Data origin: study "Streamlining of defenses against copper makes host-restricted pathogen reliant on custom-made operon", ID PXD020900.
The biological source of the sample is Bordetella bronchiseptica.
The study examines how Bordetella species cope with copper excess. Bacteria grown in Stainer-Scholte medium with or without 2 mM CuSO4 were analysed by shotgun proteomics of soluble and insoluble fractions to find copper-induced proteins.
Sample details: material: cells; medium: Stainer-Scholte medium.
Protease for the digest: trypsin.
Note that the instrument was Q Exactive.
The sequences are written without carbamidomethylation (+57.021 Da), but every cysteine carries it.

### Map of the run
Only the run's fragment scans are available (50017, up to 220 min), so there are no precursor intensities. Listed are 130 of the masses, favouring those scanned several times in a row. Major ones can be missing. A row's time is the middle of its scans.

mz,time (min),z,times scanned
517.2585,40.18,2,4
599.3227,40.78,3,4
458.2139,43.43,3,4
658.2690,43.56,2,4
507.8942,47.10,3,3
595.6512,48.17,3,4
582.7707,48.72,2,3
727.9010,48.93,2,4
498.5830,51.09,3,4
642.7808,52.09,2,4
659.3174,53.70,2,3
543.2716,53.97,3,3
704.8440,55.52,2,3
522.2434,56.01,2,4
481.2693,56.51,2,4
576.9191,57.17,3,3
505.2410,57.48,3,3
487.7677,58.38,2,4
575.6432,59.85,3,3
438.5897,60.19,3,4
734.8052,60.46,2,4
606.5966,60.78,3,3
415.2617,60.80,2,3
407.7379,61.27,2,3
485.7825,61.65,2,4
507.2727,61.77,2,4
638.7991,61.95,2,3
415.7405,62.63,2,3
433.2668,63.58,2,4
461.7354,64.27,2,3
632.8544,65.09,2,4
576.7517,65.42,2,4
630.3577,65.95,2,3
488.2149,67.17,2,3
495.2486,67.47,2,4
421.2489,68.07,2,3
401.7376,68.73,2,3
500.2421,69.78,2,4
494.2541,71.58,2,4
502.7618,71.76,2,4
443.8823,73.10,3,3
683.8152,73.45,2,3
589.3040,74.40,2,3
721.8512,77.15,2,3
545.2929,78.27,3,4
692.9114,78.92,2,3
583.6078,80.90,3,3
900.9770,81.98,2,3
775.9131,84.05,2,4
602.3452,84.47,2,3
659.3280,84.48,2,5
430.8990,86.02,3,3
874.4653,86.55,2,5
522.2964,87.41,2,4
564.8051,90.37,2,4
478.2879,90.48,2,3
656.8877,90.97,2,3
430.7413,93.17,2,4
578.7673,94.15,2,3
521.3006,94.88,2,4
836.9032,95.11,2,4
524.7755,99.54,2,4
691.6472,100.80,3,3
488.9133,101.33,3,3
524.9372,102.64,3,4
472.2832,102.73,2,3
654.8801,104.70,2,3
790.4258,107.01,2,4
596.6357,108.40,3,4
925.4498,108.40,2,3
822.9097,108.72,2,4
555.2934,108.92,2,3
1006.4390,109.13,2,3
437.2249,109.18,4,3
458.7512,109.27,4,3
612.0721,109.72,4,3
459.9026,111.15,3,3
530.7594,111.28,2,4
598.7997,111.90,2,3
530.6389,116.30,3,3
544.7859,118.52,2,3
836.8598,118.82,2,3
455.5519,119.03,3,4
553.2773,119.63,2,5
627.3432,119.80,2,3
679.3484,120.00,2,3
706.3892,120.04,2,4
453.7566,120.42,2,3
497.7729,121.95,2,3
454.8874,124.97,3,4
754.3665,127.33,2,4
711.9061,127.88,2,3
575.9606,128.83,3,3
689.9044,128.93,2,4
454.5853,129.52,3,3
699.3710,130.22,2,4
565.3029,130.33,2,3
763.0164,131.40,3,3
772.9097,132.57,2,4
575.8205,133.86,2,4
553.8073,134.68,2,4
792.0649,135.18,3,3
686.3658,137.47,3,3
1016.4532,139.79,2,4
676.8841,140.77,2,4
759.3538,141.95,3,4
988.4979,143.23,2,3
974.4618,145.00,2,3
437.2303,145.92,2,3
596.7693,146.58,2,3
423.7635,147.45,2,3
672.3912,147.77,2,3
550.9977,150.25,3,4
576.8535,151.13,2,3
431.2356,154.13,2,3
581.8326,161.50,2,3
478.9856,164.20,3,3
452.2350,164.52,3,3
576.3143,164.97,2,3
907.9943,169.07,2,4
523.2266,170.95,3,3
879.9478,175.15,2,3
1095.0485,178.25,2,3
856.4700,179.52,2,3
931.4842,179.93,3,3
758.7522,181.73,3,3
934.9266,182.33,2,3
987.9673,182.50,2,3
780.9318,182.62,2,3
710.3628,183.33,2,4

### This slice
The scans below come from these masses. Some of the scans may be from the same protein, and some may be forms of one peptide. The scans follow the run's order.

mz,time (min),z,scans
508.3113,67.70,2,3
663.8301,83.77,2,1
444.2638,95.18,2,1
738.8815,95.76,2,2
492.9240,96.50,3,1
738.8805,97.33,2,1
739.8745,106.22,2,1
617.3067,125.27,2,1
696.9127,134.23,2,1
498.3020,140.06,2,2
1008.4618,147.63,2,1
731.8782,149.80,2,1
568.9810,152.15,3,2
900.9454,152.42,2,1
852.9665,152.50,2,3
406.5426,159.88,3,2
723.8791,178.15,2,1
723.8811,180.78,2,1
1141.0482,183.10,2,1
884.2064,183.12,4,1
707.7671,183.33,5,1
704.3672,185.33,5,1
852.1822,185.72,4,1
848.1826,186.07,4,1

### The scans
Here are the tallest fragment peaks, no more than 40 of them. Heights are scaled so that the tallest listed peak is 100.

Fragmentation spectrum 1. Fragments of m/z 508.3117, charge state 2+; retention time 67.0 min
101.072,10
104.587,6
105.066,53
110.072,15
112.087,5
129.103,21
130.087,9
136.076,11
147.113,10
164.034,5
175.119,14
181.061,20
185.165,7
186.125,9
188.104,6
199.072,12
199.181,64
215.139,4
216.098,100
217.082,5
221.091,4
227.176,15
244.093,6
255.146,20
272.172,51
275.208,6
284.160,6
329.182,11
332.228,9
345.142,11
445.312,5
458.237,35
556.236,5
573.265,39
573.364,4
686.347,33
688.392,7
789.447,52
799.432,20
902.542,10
Peptide candidates:
* LLTDQLGKK: 99%
Protein: Enolase (eno, Q7WD75)
What each peak is: 101.07 immonium Q; 129.10 y1-H2O; 130.09 y1-NH3; 147.11 y1; 199.18 a2; 227.18 b2; 275.21 y2; 332.23 y3; 345.14 int. TDQ; 445.31 y4; 573.36 y5; 688.39 y6; 789.45 y7; 902.54 y8

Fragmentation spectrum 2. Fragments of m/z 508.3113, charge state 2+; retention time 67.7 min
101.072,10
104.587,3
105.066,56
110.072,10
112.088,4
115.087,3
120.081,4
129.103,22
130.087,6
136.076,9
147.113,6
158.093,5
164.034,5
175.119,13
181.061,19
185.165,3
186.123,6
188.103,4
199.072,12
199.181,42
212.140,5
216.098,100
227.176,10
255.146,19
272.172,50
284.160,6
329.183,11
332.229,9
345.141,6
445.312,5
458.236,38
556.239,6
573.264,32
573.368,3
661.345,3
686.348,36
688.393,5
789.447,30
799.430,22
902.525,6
The same precursor as scan 1. Shared peaks include scan 1's b2, y1, y3, y4, y5, y6, y7 and y8.
Peptide candidates:
* LLTDQLGKK: 99%
Protein: Enolase (eno, Q7WD75)
What each peak is: 101.07 immonium Q; 129.10 y1-H2O; 130.09 y1-NH3; 147.11 y1; 199.18 a2; 227.18 b2; 332.23 y3; 445.31 y4; 573.37 y5; 688.39 y6; 789.45 y7; 902.53 y8

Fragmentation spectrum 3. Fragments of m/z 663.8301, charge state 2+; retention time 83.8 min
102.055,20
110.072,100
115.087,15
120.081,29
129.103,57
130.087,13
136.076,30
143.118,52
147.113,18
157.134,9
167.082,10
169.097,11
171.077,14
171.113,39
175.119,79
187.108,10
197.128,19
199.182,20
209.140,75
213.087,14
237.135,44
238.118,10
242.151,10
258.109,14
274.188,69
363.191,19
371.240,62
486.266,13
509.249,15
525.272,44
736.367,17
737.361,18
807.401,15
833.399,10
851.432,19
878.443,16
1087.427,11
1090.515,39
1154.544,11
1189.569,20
Peptide candidates:
* HVGEAFAEDPVR: 90%
Protein: CCA-adding enzyme (cca, Q7U391)
What each peak is: 102.06 immonium E; 110.07 immonium H; 120.08 immonium F; 175.12 y1; 197.13 int. PV; 209.14 a2; 213.09 int. DP; 237.14 b2; 258.11 int. GEA; 274.19 y2; 371.24 y3; 486.27 y4; 1090.52 y10; 1189.57 y11

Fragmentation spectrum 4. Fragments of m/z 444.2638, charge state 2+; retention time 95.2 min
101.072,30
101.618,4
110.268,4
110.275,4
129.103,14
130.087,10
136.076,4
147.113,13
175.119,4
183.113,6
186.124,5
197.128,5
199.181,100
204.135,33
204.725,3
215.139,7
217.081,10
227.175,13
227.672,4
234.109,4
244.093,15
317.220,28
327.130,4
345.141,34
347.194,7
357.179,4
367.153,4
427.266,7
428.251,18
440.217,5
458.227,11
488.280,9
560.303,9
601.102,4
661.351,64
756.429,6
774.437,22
Compared with scan 2, the neutral mass is about 128.10 Da lighter. The peaks in common include that scan's b2 and y1. Shifted by that mass: scan 2's y3 to 204.14 (y2 here), y4 to 317.22 (y3 here), y6 to 560.30 (y5 here), y7 to 661.35 (y6 here), y8 to 774.44 (y7 here).
Peptide candidates:
* LLTDQLGK: 99%
Protein: Enolase (eno, Q7WD75)
What each peak is: 101.07 immonium Q; 129.10 y1-H2O; 130.09 y1-NH3; 147.11 y1; 186.12 y2-H2O; 197.13 int. LT-H2O; 199.18 a2; 204.14 y2; 215.14 int. LT; 217.08 int. TD; 227.18 b2; 244.09 int. DQ; 317.22 y3; 327.13 int. TDQ-H2O; 345.14 int. TDQ; 357.18 int. DQL; 427.27 y4-H2O; 428.25 y4-NH3; 458.23 int. LTDQ; 560.30 y5; 661.35 y6; 756.43 y7-H2O; 774.44 y7

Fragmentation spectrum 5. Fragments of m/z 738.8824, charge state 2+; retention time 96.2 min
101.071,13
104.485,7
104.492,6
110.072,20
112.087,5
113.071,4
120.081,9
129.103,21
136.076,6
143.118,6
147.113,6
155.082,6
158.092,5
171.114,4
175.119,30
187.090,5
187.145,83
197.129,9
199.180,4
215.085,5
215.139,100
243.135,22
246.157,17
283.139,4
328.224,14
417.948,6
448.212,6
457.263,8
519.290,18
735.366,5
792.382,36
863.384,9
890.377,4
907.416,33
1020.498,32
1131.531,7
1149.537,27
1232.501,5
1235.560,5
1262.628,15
Peptide candidates:
* TLIELDGTDSKER: 99%
Protein: Enolase (eno, Q7WD75)
What each peak is: 112.09 immonium R-NH3; 158.09 y1-NH3; 175.12 y1; 187.15 a2; 197.13 b2-H2O; 215.14 b2; 243.14 int. IE; 328.22 b3; 457.26 b4; 519.29 y4; 735.37 y6; 792.38 y7; 907.42 y8; 1020.50 y9; 1131.53 y10-H2O; 1149.54 y10; 1262.63 y11

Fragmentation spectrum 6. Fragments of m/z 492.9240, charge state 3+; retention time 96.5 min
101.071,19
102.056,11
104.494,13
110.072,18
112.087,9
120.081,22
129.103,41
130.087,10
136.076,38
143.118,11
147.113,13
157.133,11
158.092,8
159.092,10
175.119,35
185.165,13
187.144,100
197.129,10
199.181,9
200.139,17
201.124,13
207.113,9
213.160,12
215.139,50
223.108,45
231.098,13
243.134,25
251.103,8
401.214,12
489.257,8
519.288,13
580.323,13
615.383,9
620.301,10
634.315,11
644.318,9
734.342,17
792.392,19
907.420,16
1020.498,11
The same neutral mass as scan 5, in a different charge state and at about the same time. The peaks in common include that scan's b2, y1, y4, y7, y8 and y9.
Peptide candidates:
* TLIELDGTDSKER: 99%
Protein: Enolase (eno, Q7WD75)
What each peak is: 102.06 immonium E; 112.09 immonium R-NH3; 158.09 y1-NH3; 175.12 y1; 187.14 a2; 197.13 b2-H2O; 215.14 b2; 519.29 y4; 634.32 y5; 792.39 y7; 907.42 y8; 1020.50 y9

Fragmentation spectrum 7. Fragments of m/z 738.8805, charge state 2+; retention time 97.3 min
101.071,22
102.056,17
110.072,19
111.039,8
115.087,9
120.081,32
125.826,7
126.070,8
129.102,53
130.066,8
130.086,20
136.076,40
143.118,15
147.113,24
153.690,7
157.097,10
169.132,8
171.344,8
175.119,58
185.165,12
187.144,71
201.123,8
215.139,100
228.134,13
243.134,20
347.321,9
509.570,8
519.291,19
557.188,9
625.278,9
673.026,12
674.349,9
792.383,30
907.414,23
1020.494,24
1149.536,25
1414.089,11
The same neutral mass as scan 6, at another charge. Recurring here: that scan's b2, y1, y4, y7, y8 and y9.
Peptide candidates:
* TLIELDGTDSKER: 99%
Protein: Enolase (eno, Q7WD75)
What each peak is: 102.06 immonium E; 175.12 y1; 187.14 a2; 215.14 b2; 243.13 int. IE; 519.29 y4; 792.38 y7; 907.41 y8; 1020.49 y9; 1149.54 y10

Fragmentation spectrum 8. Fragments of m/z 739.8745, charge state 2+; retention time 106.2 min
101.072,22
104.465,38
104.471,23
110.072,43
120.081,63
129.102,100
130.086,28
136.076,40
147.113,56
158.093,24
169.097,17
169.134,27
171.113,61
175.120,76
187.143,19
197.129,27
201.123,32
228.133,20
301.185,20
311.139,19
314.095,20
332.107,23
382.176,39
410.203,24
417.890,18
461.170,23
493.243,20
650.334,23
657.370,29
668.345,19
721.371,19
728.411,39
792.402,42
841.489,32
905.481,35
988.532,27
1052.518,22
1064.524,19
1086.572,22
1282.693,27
Peptide candidates:
* LGANAM(ox)LAASM(ox)AVAR: 99%
Protein: Enolase (eno, Q7WD75)
What each peak is: 158.09 y1-NH3; 171.11 b2; 175.12 y1; 410.20 b5-NH3; 650.33 y6; 657.37 y7-CH4SO; 721.37 y7; 728.41 y8-CH4SO; 792.40 y8; 841.49 y9-CH4SO; 905.48 y9; 988.53 y10-CH4SO; 1052.52 y10

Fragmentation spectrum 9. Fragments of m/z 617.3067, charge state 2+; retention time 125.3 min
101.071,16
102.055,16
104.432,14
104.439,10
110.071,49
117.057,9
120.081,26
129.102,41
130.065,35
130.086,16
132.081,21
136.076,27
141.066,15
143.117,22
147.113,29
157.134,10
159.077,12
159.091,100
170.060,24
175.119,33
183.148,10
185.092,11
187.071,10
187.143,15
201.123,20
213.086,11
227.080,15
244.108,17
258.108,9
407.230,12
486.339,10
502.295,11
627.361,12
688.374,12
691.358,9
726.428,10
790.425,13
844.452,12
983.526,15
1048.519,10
Peptide candidates:
* WGAEVFHM(ox)LK: 99%
Protein: Enolase (eno, Q7WD75)
What each peak is: 102.06 immonium E; 110.07 immonium H; 120.08 immonium F; 129.10 y1-H2O; 130.09 y1-NH3; 147.11 y1; 159.09 immonium W; 244.11 b2; 258.11 int. GAE; 407.23 y3; 627.36 y5-CH4SO; 691.36 y5; 726.43 y6-CH4SO; 790.43 y6; 983.53 y9-CH4SO

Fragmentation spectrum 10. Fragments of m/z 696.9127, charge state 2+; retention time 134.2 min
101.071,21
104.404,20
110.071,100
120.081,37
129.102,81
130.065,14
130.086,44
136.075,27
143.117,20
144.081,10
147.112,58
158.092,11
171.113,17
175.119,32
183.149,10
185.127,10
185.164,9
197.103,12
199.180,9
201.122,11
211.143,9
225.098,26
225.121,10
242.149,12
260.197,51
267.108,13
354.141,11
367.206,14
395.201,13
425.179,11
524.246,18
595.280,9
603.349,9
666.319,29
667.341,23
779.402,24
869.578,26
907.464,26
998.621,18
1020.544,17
Peptide candidates:
* VASHEAAIQLILK: 99%
Protein: Enolase (eno, Q7WD75)
What each peak is: 101.07 immonium Q; 110.07 immonium H; 129.10 y1-H2O; 130.09 y1-NH3; 143.12 a2; 147.11 y1; 171.11 b2; 185.13 int. AI; 197.10 int. SH-CO; 225.10 int. SH; 242.15 int. IQ; 260.20 y2; 267.11 int. HE; 354.14 int. SHE; 367.21 a4; 395.20 b4; 425.18 int. ASHE; 524.25 b5; 595.28 b6; 603.35 y11-NH3++; 666.32 b7; 779.40 b8; 869.58 y8; 907.46 b9; 998.62 y9; 1020.54 b10

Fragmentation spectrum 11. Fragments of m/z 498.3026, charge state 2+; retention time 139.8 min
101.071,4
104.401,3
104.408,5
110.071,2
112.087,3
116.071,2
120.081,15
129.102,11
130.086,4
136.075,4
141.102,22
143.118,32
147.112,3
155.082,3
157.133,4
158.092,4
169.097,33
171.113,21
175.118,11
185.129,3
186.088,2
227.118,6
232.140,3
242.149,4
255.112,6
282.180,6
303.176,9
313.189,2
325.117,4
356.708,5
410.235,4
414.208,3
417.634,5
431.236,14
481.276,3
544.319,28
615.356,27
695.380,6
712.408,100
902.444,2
Peptide candidates:
* GLIPALQAGR: 99%
Protein: ABC transporter, substrate-binding protein, family 3 (L490_2445, A0ABR4RKK0)
What each peak is: 101.07 immonium Q; 112.09 immonium R-NH3; 141.10 int. PA-CO; 143.12 a2; 157.13 int. AL-CO; 158.09 y1-NH3; 169.10 int. PA; 171.11 b2; 175.12 y1; 185.13 int. AL; 232.14 y2; 242.15 int. LQ; 282.18 int. IPA; 303.18 y3; 313.19 int. ALQ; 356.71 y7++; 414.21 y4-NH3; 431.24 y4; 481.28 int. PALQA; 544.32 y5; 615.36 y6; 695.38 y7-NH3; 712.41 y7

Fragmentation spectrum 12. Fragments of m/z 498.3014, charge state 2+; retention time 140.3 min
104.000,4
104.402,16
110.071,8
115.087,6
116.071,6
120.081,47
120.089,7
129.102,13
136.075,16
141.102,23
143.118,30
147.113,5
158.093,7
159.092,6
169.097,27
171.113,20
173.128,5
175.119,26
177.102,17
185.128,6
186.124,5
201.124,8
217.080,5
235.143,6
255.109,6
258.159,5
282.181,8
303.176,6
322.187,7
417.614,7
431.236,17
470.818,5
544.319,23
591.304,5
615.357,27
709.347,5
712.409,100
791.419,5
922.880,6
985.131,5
The same precursor as scan 11. Shared peaks include that scan's b2, y1, y3, y4, y5, y6 and y7.
Peptide candidates:
* GLIPALQAGR: 99%
Protein: ABC transporter, substrate-binding protein, family 3 (L490_2445, A0ABR4RKK0)
What each peak is: 141.10 int. PA-CO; 143.12 a2; 158.09 y1-NH3; 169.10 int. PA; 171.11 b2; 175.12 y1; 185.13 int. AL; 282.18 int. IPA; 303.18 y3; 431.24 y4; 544.32 y5; 615.36 y6; 712.41 y7

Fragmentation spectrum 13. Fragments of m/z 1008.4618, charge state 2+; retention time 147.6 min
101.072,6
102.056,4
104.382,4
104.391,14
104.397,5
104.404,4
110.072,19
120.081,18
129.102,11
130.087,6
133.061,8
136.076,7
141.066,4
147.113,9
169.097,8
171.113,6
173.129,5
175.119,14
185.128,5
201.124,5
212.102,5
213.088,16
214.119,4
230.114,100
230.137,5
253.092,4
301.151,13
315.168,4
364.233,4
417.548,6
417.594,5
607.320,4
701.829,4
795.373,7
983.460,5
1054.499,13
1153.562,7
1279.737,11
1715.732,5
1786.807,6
Peptide candidates:
* LIHDQGMSTAVGDEGGFAPN: 90%
Protein: Enolase (eno, Q7WD75)
What each peak is: 101.07 immonium Q; 102.06 immonium E; 110.07 immonium H; 120.08 immonium F; 133.06 y1; 169.10 int. AP; 171.11 int. AV; 212.10 y2-H2O; 213.09 y2-NH3; 230.11 y2; 253.09 int. HD; 301.15 y3; 364.23 b3; 607.32 b5; 983.46 b9; 1054.50 b10; 1153.56 b11; 1786.81 b18

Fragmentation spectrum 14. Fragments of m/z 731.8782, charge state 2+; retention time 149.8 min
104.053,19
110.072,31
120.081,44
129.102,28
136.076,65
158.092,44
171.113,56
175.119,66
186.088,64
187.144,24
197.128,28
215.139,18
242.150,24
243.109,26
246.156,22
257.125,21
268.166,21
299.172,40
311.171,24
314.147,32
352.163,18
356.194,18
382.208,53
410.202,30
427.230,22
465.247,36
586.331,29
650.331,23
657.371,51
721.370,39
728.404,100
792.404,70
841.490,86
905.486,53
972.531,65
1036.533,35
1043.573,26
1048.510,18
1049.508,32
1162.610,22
Relative to scan 8, the neutral mass is about 15.99 Da lighter. The peaks in common include scan 8's b2, y1, y6, y7, y8 and y9. Moved by the same mass: that scan's y10 to 1036.53.
Peptide candidates:
* LGANAMLAASM(ox)AVAR: 99%
Protein: Enolase (eno, Q7WD75)
What each peak is: 104.05 immonium M; 158.09 y1-NH3; 171.11 b2; 175.12 y1; 242.15 b3; 243.11 int. GAN; 246.16 y2; 257.13 int. ANA; 314.15 int. GANA; 356.19 b4; 410.20 b5-NH3; 427.23 b5; 586.33 y6-CH4SO; 650.33 y6; 657.37 y7-CH4SO; 721.37 y7; 728.40 y8-CH4SO; 792.40 y8; 841.49 y9-CH4SO; 905.49 y9; 972.53 y10-CH4SO; 1036.53 y10; 1043.57 y11-CH4SO

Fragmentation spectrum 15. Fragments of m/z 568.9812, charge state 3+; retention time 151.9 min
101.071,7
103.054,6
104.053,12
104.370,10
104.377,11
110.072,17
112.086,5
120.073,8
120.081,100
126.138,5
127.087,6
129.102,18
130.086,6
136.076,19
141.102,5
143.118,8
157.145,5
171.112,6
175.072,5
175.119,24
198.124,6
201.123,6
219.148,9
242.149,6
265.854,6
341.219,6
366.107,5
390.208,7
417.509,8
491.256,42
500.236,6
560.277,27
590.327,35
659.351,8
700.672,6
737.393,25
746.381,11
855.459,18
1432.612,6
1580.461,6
Peptide candidates:
* KVQLVGDDLFVTNTR: 90%
Protein: Enolase (eno, Q7WD75)
What each peak is: 101.07 immonium Q; 112.09 immonium R-NH3; 120.08 immonium F; 175.12 y1; 201.12 int. VT; 242.15 int. QL; 341.22 int. VQL; 390.21 y3; 491.26 y4; 560.28 y10-H2O++; 590.33 y5; 737.39 y6; 855.46 b8

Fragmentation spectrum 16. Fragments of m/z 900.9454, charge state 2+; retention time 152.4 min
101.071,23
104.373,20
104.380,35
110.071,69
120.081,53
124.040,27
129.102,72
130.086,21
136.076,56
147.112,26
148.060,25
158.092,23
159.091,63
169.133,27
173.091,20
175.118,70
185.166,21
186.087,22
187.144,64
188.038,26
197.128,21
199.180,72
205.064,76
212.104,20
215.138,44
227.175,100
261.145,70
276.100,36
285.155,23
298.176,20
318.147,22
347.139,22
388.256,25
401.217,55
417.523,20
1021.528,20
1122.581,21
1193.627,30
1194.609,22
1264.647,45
Peptide candidates: no reliable match

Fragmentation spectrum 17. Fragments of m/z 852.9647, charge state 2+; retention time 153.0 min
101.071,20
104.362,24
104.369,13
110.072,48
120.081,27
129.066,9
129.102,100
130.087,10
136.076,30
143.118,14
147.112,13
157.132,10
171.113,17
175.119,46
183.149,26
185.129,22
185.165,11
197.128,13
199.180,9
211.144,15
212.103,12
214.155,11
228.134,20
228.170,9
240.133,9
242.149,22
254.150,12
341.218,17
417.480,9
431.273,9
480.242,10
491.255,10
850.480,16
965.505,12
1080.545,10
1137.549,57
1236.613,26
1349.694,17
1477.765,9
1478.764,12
Peptide candidates:
* KVQLVGDDLFVTNTR: 99%
Protein: Enolase (eno, Q7WD75)
What each peak is: 101.07 immonium Q; 120.08 immonium F; 175.12 y1; 211.14 b2-NH3; 228.17 b2; 341.22 int. VQL; 491.26 y4; 850.48 y7; 965.51 y8; 1080.55 y9; 1137.55 y10; 1236.61 y11; 1349.69 y12; 1477.77 y13; 1478.76 y13 isotope

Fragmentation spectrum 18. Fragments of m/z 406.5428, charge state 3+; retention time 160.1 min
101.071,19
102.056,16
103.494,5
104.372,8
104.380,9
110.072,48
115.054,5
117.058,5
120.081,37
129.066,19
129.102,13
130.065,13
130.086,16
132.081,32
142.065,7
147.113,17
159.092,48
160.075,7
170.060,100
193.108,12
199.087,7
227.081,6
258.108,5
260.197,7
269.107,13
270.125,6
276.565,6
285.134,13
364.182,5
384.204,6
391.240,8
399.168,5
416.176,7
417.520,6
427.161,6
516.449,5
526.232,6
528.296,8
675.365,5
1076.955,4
Against scan 9, this peptide measures about 15.99 Da lighter. The peaks in common include scan 9's y1. Moved by the same mass: scan 9's y3 to 391.24, y5 to 675.37.
Peptide candidates:
* WGAEVFHMLK: 99%
Protein: Enolase (eno, Q7WD75)
What each peak is: 102.06 immonium E; 110.07 immonium H; 120.08 immonium F; 129.10 y1-H2O; 130.09 y1-NH3; 147.11 y1; 159.09 immonium W; 258.11 int. GAE; 260.20 y2; 384.20 int. VFH; 391.24 y3; 416.18 int. FHM; 528.30 y4; 675.37 y5

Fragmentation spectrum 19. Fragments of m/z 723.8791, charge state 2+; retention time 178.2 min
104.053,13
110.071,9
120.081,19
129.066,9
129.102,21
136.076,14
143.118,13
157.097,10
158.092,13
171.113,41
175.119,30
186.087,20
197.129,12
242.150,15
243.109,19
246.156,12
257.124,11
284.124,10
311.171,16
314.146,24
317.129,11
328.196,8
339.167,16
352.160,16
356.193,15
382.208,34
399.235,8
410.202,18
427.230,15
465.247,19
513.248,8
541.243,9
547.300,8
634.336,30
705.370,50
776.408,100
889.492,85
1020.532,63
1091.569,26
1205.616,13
Relative to scan 14, this peptide measures about 16.00 Da lighter. Recurring here: that scan's b2, b3, b4, b5, y1 and y2. Shifted by that mass: that scan's y6 to 634.34, y7 to 705.37, y8 to 776.41, y9 to 889.49, y10 to 1020.53.
Peptide candidates:
* LGANAMLAASMAVAR: 99%
Protein: Enolase (eno, Q7WD75)
What each peak is: 104.05 immonium M; 129.07 int. GA; 143.12 a2; 158.09 y1-NH3; 171.11 b2; 175.12 y1; 186.09 int. AN; 242.15 b3; 243.11 int. GAN; 246.16 y2; 257.12 int. ANA; 314.15 int. GANA; 317.13 int. NAM; 328.20 y3-NH3; 339.17 b4-NH3; 356.19 b4; 399.24 y4-NH3; 410.20 b5-NH3; 427.23 b5; 541.24 b6-NH3; 547.30 y5; 634.34 y6; 705.37 y7; 776.41 y8; 889.49 y9; 1020.53 y10; 1091.57 y11; 1205.62 y12

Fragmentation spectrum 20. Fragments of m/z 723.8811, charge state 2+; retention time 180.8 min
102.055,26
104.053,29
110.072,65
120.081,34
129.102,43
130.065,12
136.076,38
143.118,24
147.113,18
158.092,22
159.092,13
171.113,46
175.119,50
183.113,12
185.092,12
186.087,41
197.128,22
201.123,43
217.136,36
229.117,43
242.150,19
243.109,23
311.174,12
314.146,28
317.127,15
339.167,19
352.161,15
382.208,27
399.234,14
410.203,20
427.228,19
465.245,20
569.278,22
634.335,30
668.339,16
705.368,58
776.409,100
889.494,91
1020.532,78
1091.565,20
Same precursor as scan 19, but 3 min later. The peaks in common include scan 19's b5, y1, y6, y7, y8, y9, y10 and y11.
Peptide candidates:
* LGANAMLAASMAVAR: 99%
Protein: Enolase (eno, Q7WD75)
What each peak is: 104.05 immonium M; 143.12 a2; 158.09 y1-NH3; 171.11 b2; 175.12 y1; 186.09 int. AN; 242.15 b3; 243.11 int. GAN; 314.15 int. GANA; 317.13 int. NAM; 339.17 b4-NH3; 399.23 y4-NH3; 410.20 b5-NH3; 427.23 b5; 634.34 y6; 705.37 y7; 776.41 y8; 889.49 y9; 1020.53 y10; 1091.57 y11

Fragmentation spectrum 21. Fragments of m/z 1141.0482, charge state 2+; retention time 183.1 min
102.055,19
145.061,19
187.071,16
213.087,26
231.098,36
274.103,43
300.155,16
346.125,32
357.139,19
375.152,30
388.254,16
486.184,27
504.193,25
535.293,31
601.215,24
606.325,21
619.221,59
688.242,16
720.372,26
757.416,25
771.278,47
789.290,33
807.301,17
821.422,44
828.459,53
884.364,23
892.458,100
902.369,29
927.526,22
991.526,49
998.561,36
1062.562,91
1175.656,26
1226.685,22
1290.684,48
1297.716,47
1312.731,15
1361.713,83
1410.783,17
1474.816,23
Peptide candidates:
* SGETEDSTIADIAVATNAM(ox)QIK: 99%
Protein: Enolase (eno, Q7WD75)
What each peak is: 102.06 immonium E; 145.06 b2; 187.07 int. GE; 213.09 int. ET-H2O; 231.10 int. ET; 274.10 b3; 300.16 int. IAD; 346.13 int. TED; 357.14 b4-H2O; 375.15 b4; 388.25 y3; 486.18 b5-H2O; 504.19 b5; 535.29 y4; 601.22 b6-H2O; 606.33 y5; 619.22 b6; 688.24 b7-H2O; 720.37 y6; 757.42 y7-CH4SO; 789.29 b8-H2O; 807.30 b8; 821.42 y7; 828.46 y8-CH4SO; 892.46 y8; 902.37 b9-H2O; 927.53 y9-CH4SO; 991.53 y9; 998.56 y10-CH4SO; 1062.56 y10; 1175.66 y11; 1290.68 y12; 1297.72 y13-CH4SO; 1361.71 y13

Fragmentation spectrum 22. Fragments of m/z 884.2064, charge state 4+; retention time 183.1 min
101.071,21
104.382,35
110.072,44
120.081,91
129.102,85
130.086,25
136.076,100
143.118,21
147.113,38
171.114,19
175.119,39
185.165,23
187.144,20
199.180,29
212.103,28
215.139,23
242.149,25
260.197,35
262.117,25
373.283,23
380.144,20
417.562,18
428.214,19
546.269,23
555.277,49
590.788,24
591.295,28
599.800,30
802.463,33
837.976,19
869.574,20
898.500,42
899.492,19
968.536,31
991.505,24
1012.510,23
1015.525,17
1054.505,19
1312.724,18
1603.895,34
Against scan 10, the neutral mass is about 2140.99 Da heavier. Recurring here: scan 10's y1, y2 and y8.
Peptide candidates:
* KLIHDQGM(ox)STAVGDEGGFAPNVASHEAAIQLILK: 60%
Protein: Enolase (eno, Q7WD75), if the peptide is right
What each peak is: 101.07 immonium Q; 110.07 immonium H; 120.08 immonium F; 129.10 y1-H2O; 130.09 y1-NH3; 143.12 int. AV-CO; 147.11 y1; 171.11 int. AV; 187.14 y3++; 212.10 int. PN; 242.15 int. IQ; 260.20 y2; 262.12 int. GGF; 373.28 y3; 555.28 b10-H2O++; 590.79 b11-H2O++; 591.30 b11-NH3++; 599.80 b11++; 802.46 y15++; 837.98 y16++; 869.57 y8; 968.54 y19++; 1054.51 b31+++; 1603.90 y15

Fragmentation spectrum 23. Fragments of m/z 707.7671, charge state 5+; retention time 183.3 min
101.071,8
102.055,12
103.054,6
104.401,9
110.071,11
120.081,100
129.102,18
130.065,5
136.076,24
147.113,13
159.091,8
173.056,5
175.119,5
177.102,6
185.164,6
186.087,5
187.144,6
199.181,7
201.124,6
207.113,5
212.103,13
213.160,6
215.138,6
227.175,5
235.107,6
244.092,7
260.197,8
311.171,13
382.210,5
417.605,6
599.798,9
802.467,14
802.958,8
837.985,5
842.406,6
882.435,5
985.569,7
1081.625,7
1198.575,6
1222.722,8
Peptide candidates:
* KLIHDQGM(ox)STAVGDEGGFAPNVASHEAAIQLILK isolated at M+1: 60%
Protein: Enolase (eno, Q7WD75), if the peptide is right
What each peak is: 101.07 immonium Q; 102.06 immonium E; 110.07 immonium H; 120.08 immonium F; 129.10 y1-H2O; 147.11 y1; 173.06 int. GD; 186.09 int. QG; 187.14 y3++; 199.18 int. LI-CO; 212.10 int. PN; 227.18 int. LI; 244.09 int. DQ; 260.20 y2; 311.17 int. PNV; 382.21 int. APNV; 599.80 b11++; 802.47 y15++; 837.99 y16++; 1198.58 b11; 1222.72 y11

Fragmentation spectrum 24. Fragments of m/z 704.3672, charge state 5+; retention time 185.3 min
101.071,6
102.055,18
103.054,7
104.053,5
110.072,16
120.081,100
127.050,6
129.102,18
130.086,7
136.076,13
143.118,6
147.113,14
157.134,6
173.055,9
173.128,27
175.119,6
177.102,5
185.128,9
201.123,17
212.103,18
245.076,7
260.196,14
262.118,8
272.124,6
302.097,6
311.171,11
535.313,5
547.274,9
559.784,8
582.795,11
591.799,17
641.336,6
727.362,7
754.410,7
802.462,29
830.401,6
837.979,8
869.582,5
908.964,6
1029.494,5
Compared with scan 10, this peptide measures about 2124.99 Da heavier. The peaks in common include that scan's y1, y2 and y8.
Peptide candidates:
* KLIHDQGMSTAVGDEGGFAPNVASHEAAIQLILK: 60%
Protein: Enolase (eno, Q7WD75), if the peptide is right
What each peak is: 101.07 immonium Q; 102.06 immonium E; 104.05 immonium M; 110.07 immonium H; 120.08 immonium F; 129.10 y1-H2O; 130.09 y1-NH3; 147.11 y1; 157.13 int. AI-CO; 173.06 int. GD; 185.13 int. AI; 212.10 int. PN; 245.08 int. DE; 260.20 y2; 262.12 int. GGF; 272.12 int. VGD; 302.10 int. GDE; 311.17 int. PNV; 535.31 y15+++; 547.27 b10-H2O++; 582.80 b11-H2O++; 591.80 b11++; 641.34 b12++; 727.36 b14++; 802.46 y15++; 837.98 y16++; 869.58 y8

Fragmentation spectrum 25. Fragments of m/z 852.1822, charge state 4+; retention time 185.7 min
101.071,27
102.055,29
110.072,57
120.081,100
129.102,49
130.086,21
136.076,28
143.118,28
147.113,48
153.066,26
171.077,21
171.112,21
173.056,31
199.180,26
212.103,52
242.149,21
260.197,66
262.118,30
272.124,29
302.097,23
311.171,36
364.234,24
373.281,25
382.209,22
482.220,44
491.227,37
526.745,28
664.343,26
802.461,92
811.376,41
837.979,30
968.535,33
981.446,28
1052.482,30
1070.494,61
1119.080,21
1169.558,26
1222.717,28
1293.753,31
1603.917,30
Peptide candidates:
* LIHDQGM(ox)STAVGDEGGFAPNVASHEAAIQLILK: 90%
Protein: Enolase (eno, Q7WD75)
What each peak is: 101.07 immonium Q; 102.06 immonium E; 110.07 immonium H; 120.08 immonium F; 129.10 y1-H2O; 130.09 y1-NH3; 143.12 int. AV-CO; 147.11 y1; 171.11 int. AV; 173.06 int. GD; 199.18 a2; 212.10 int. PN; 242.15 int. IQ; 260.20 y2; 262.12 int. GGF; 272.12 int. VGD; 302.10 int. GDE; 311.17 int. PNV; 364.23 b3; 373.28 y3; 382.21 int. APNV; 491.23 b9-H2O++; 526.75 b10-H2O++; 664.34 b6; 802.46 y15++; 811.38 b7; 837.98 y16++; 968.54 y19++; 981.45 b9-H2O; 1052.48 b10-H2O; 1070.49 b10; 1119.08 y22++; 1169.56 b11; 1222.72 y11; 1293.75 y12; 1603.92 y15

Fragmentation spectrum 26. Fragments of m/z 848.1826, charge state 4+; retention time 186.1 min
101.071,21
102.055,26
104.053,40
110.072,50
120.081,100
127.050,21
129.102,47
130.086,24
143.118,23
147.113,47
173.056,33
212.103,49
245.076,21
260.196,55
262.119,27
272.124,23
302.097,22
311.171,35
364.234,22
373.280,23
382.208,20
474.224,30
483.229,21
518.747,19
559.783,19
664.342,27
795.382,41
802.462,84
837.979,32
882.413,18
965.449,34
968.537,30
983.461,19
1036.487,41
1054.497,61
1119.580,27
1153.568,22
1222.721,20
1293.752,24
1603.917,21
Relative to scan 25, this peptide measures about 16.00 Da lighter. Shared peaks include that scan's y2, y3, y11, y12, y15, y15++, y16++ and y19++. Moved by the same mass: that scan's b7 to 795.38, b10 to 1054.50, b11 to 1153.57.
Peptide candidates:
* LIHDQGMSTAVGDEGGFAPNVASHEAAIQLILK: 90%
Protein: Enolase (eno, Q7WD75)
What each peak is: 101.07 immonium Q; 102.06 immonium E; 104.05 immonium M; 110.07 immonium H; 120.08 immonium F; 129.10 y1-H2O; 130.09 y1-NH3; 147.11 y1; 173.06 int. GD; 212.10 int. PN; 245.08 int. DE; 260.20 y2; 262.12 int. GGF; 272.12 int. VGD; 302.10 int. GDE; 311.17 int. PNV; 364.23 b3; 373.28 y3; 382.21 int. APNV; 483.23 b9-H2O++; 518.75 b10-H2O++; 664.34 b6; 795.38 b7; 802.46 y15++; 837.98 y16++; 882.41 b8; 965.45 b9-H2O; 968.54 y19++; 983.46 b9; 1036.49 b10-H2O; 1054.50 b10; 1153.57 b11; 1222.72 y11; 1293.75 y12; 1603.92 y15

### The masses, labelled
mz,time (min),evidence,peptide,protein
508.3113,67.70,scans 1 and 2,LLTDQLGKK,eno
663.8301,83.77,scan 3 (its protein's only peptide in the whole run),HVGEAFAEDPVR,cca (rests on one peptide)
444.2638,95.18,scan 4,LLTDQLGK,eno
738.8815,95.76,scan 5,TLIELDGTDSKER,eno
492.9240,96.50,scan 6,TLIELDGTDSKER,eno
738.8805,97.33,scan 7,TLIELDGTDSKER,eno
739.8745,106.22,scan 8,LGANAM(ox)LAASM(ox)AVAR,eno
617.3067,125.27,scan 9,WGAEVFHM(ox)LK,eno
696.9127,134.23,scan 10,VASHEAAIQLILK,eno
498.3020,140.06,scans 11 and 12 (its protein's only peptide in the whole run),GLIPALQAGR,"ABC transporter, substrate-binding protein, family 3 (A0ABR4RKK0) (rests on one peptide)"
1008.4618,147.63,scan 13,LIHDQGMSTAVGDEGGFAPN,eno
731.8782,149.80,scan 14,LGANAMLAASM(ox)AVAR,eno
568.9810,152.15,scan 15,KVQLVGDDLFVTNTR,eno
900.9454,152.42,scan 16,no label,-
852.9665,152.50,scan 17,KVQLVGDDLFVTNTR,eno
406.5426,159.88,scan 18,WGAEVFHMLK,eno
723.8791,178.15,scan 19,LGANAMLAASMAVAR,eno
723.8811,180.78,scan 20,LGANAMLAASMAVAR,eno
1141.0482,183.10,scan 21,SGETEDSTIADIAVATNAM(ox)QIK,eno
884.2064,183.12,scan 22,KLIHDQGM(ox)STAVGDEGGFAPNVASHEAAIQLILK (uncertain),"eno, if the peptide is right"
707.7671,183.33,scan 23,KLIHDQGM(ox)STAVGDEGGFAPNVASHEAAIQLILK isolated at M+1 (uncertain),"eno, if the peptide is right"
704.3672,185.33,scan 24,KLIHDQGMSTAVGDEGGFAPNVASHEAAIQLILK (uncertain),"eno, if the peptide is right"
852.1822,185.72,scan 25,LIHDQGM(ox)STAVGDEGGFAPNVASHEAAIQLILK,eno
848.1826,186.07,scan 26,LIHDQGMSTAVGDEGGFAPNVASHEAAIQLILK,eno

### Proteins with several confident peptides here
- Scans 1, 2, 4, 5, 6, 7, 8, 9, 10, 13, 14, 15, 17, 18, 19, 20, 21, 25 and 26: 10 peptides of Enolase (eno, Q7WD75). These scans cover residues 93-120, 181-190, 192-224, 299-321 and 368-389 of its 428 residues. Scans 22, 23 and 24 may belong here too.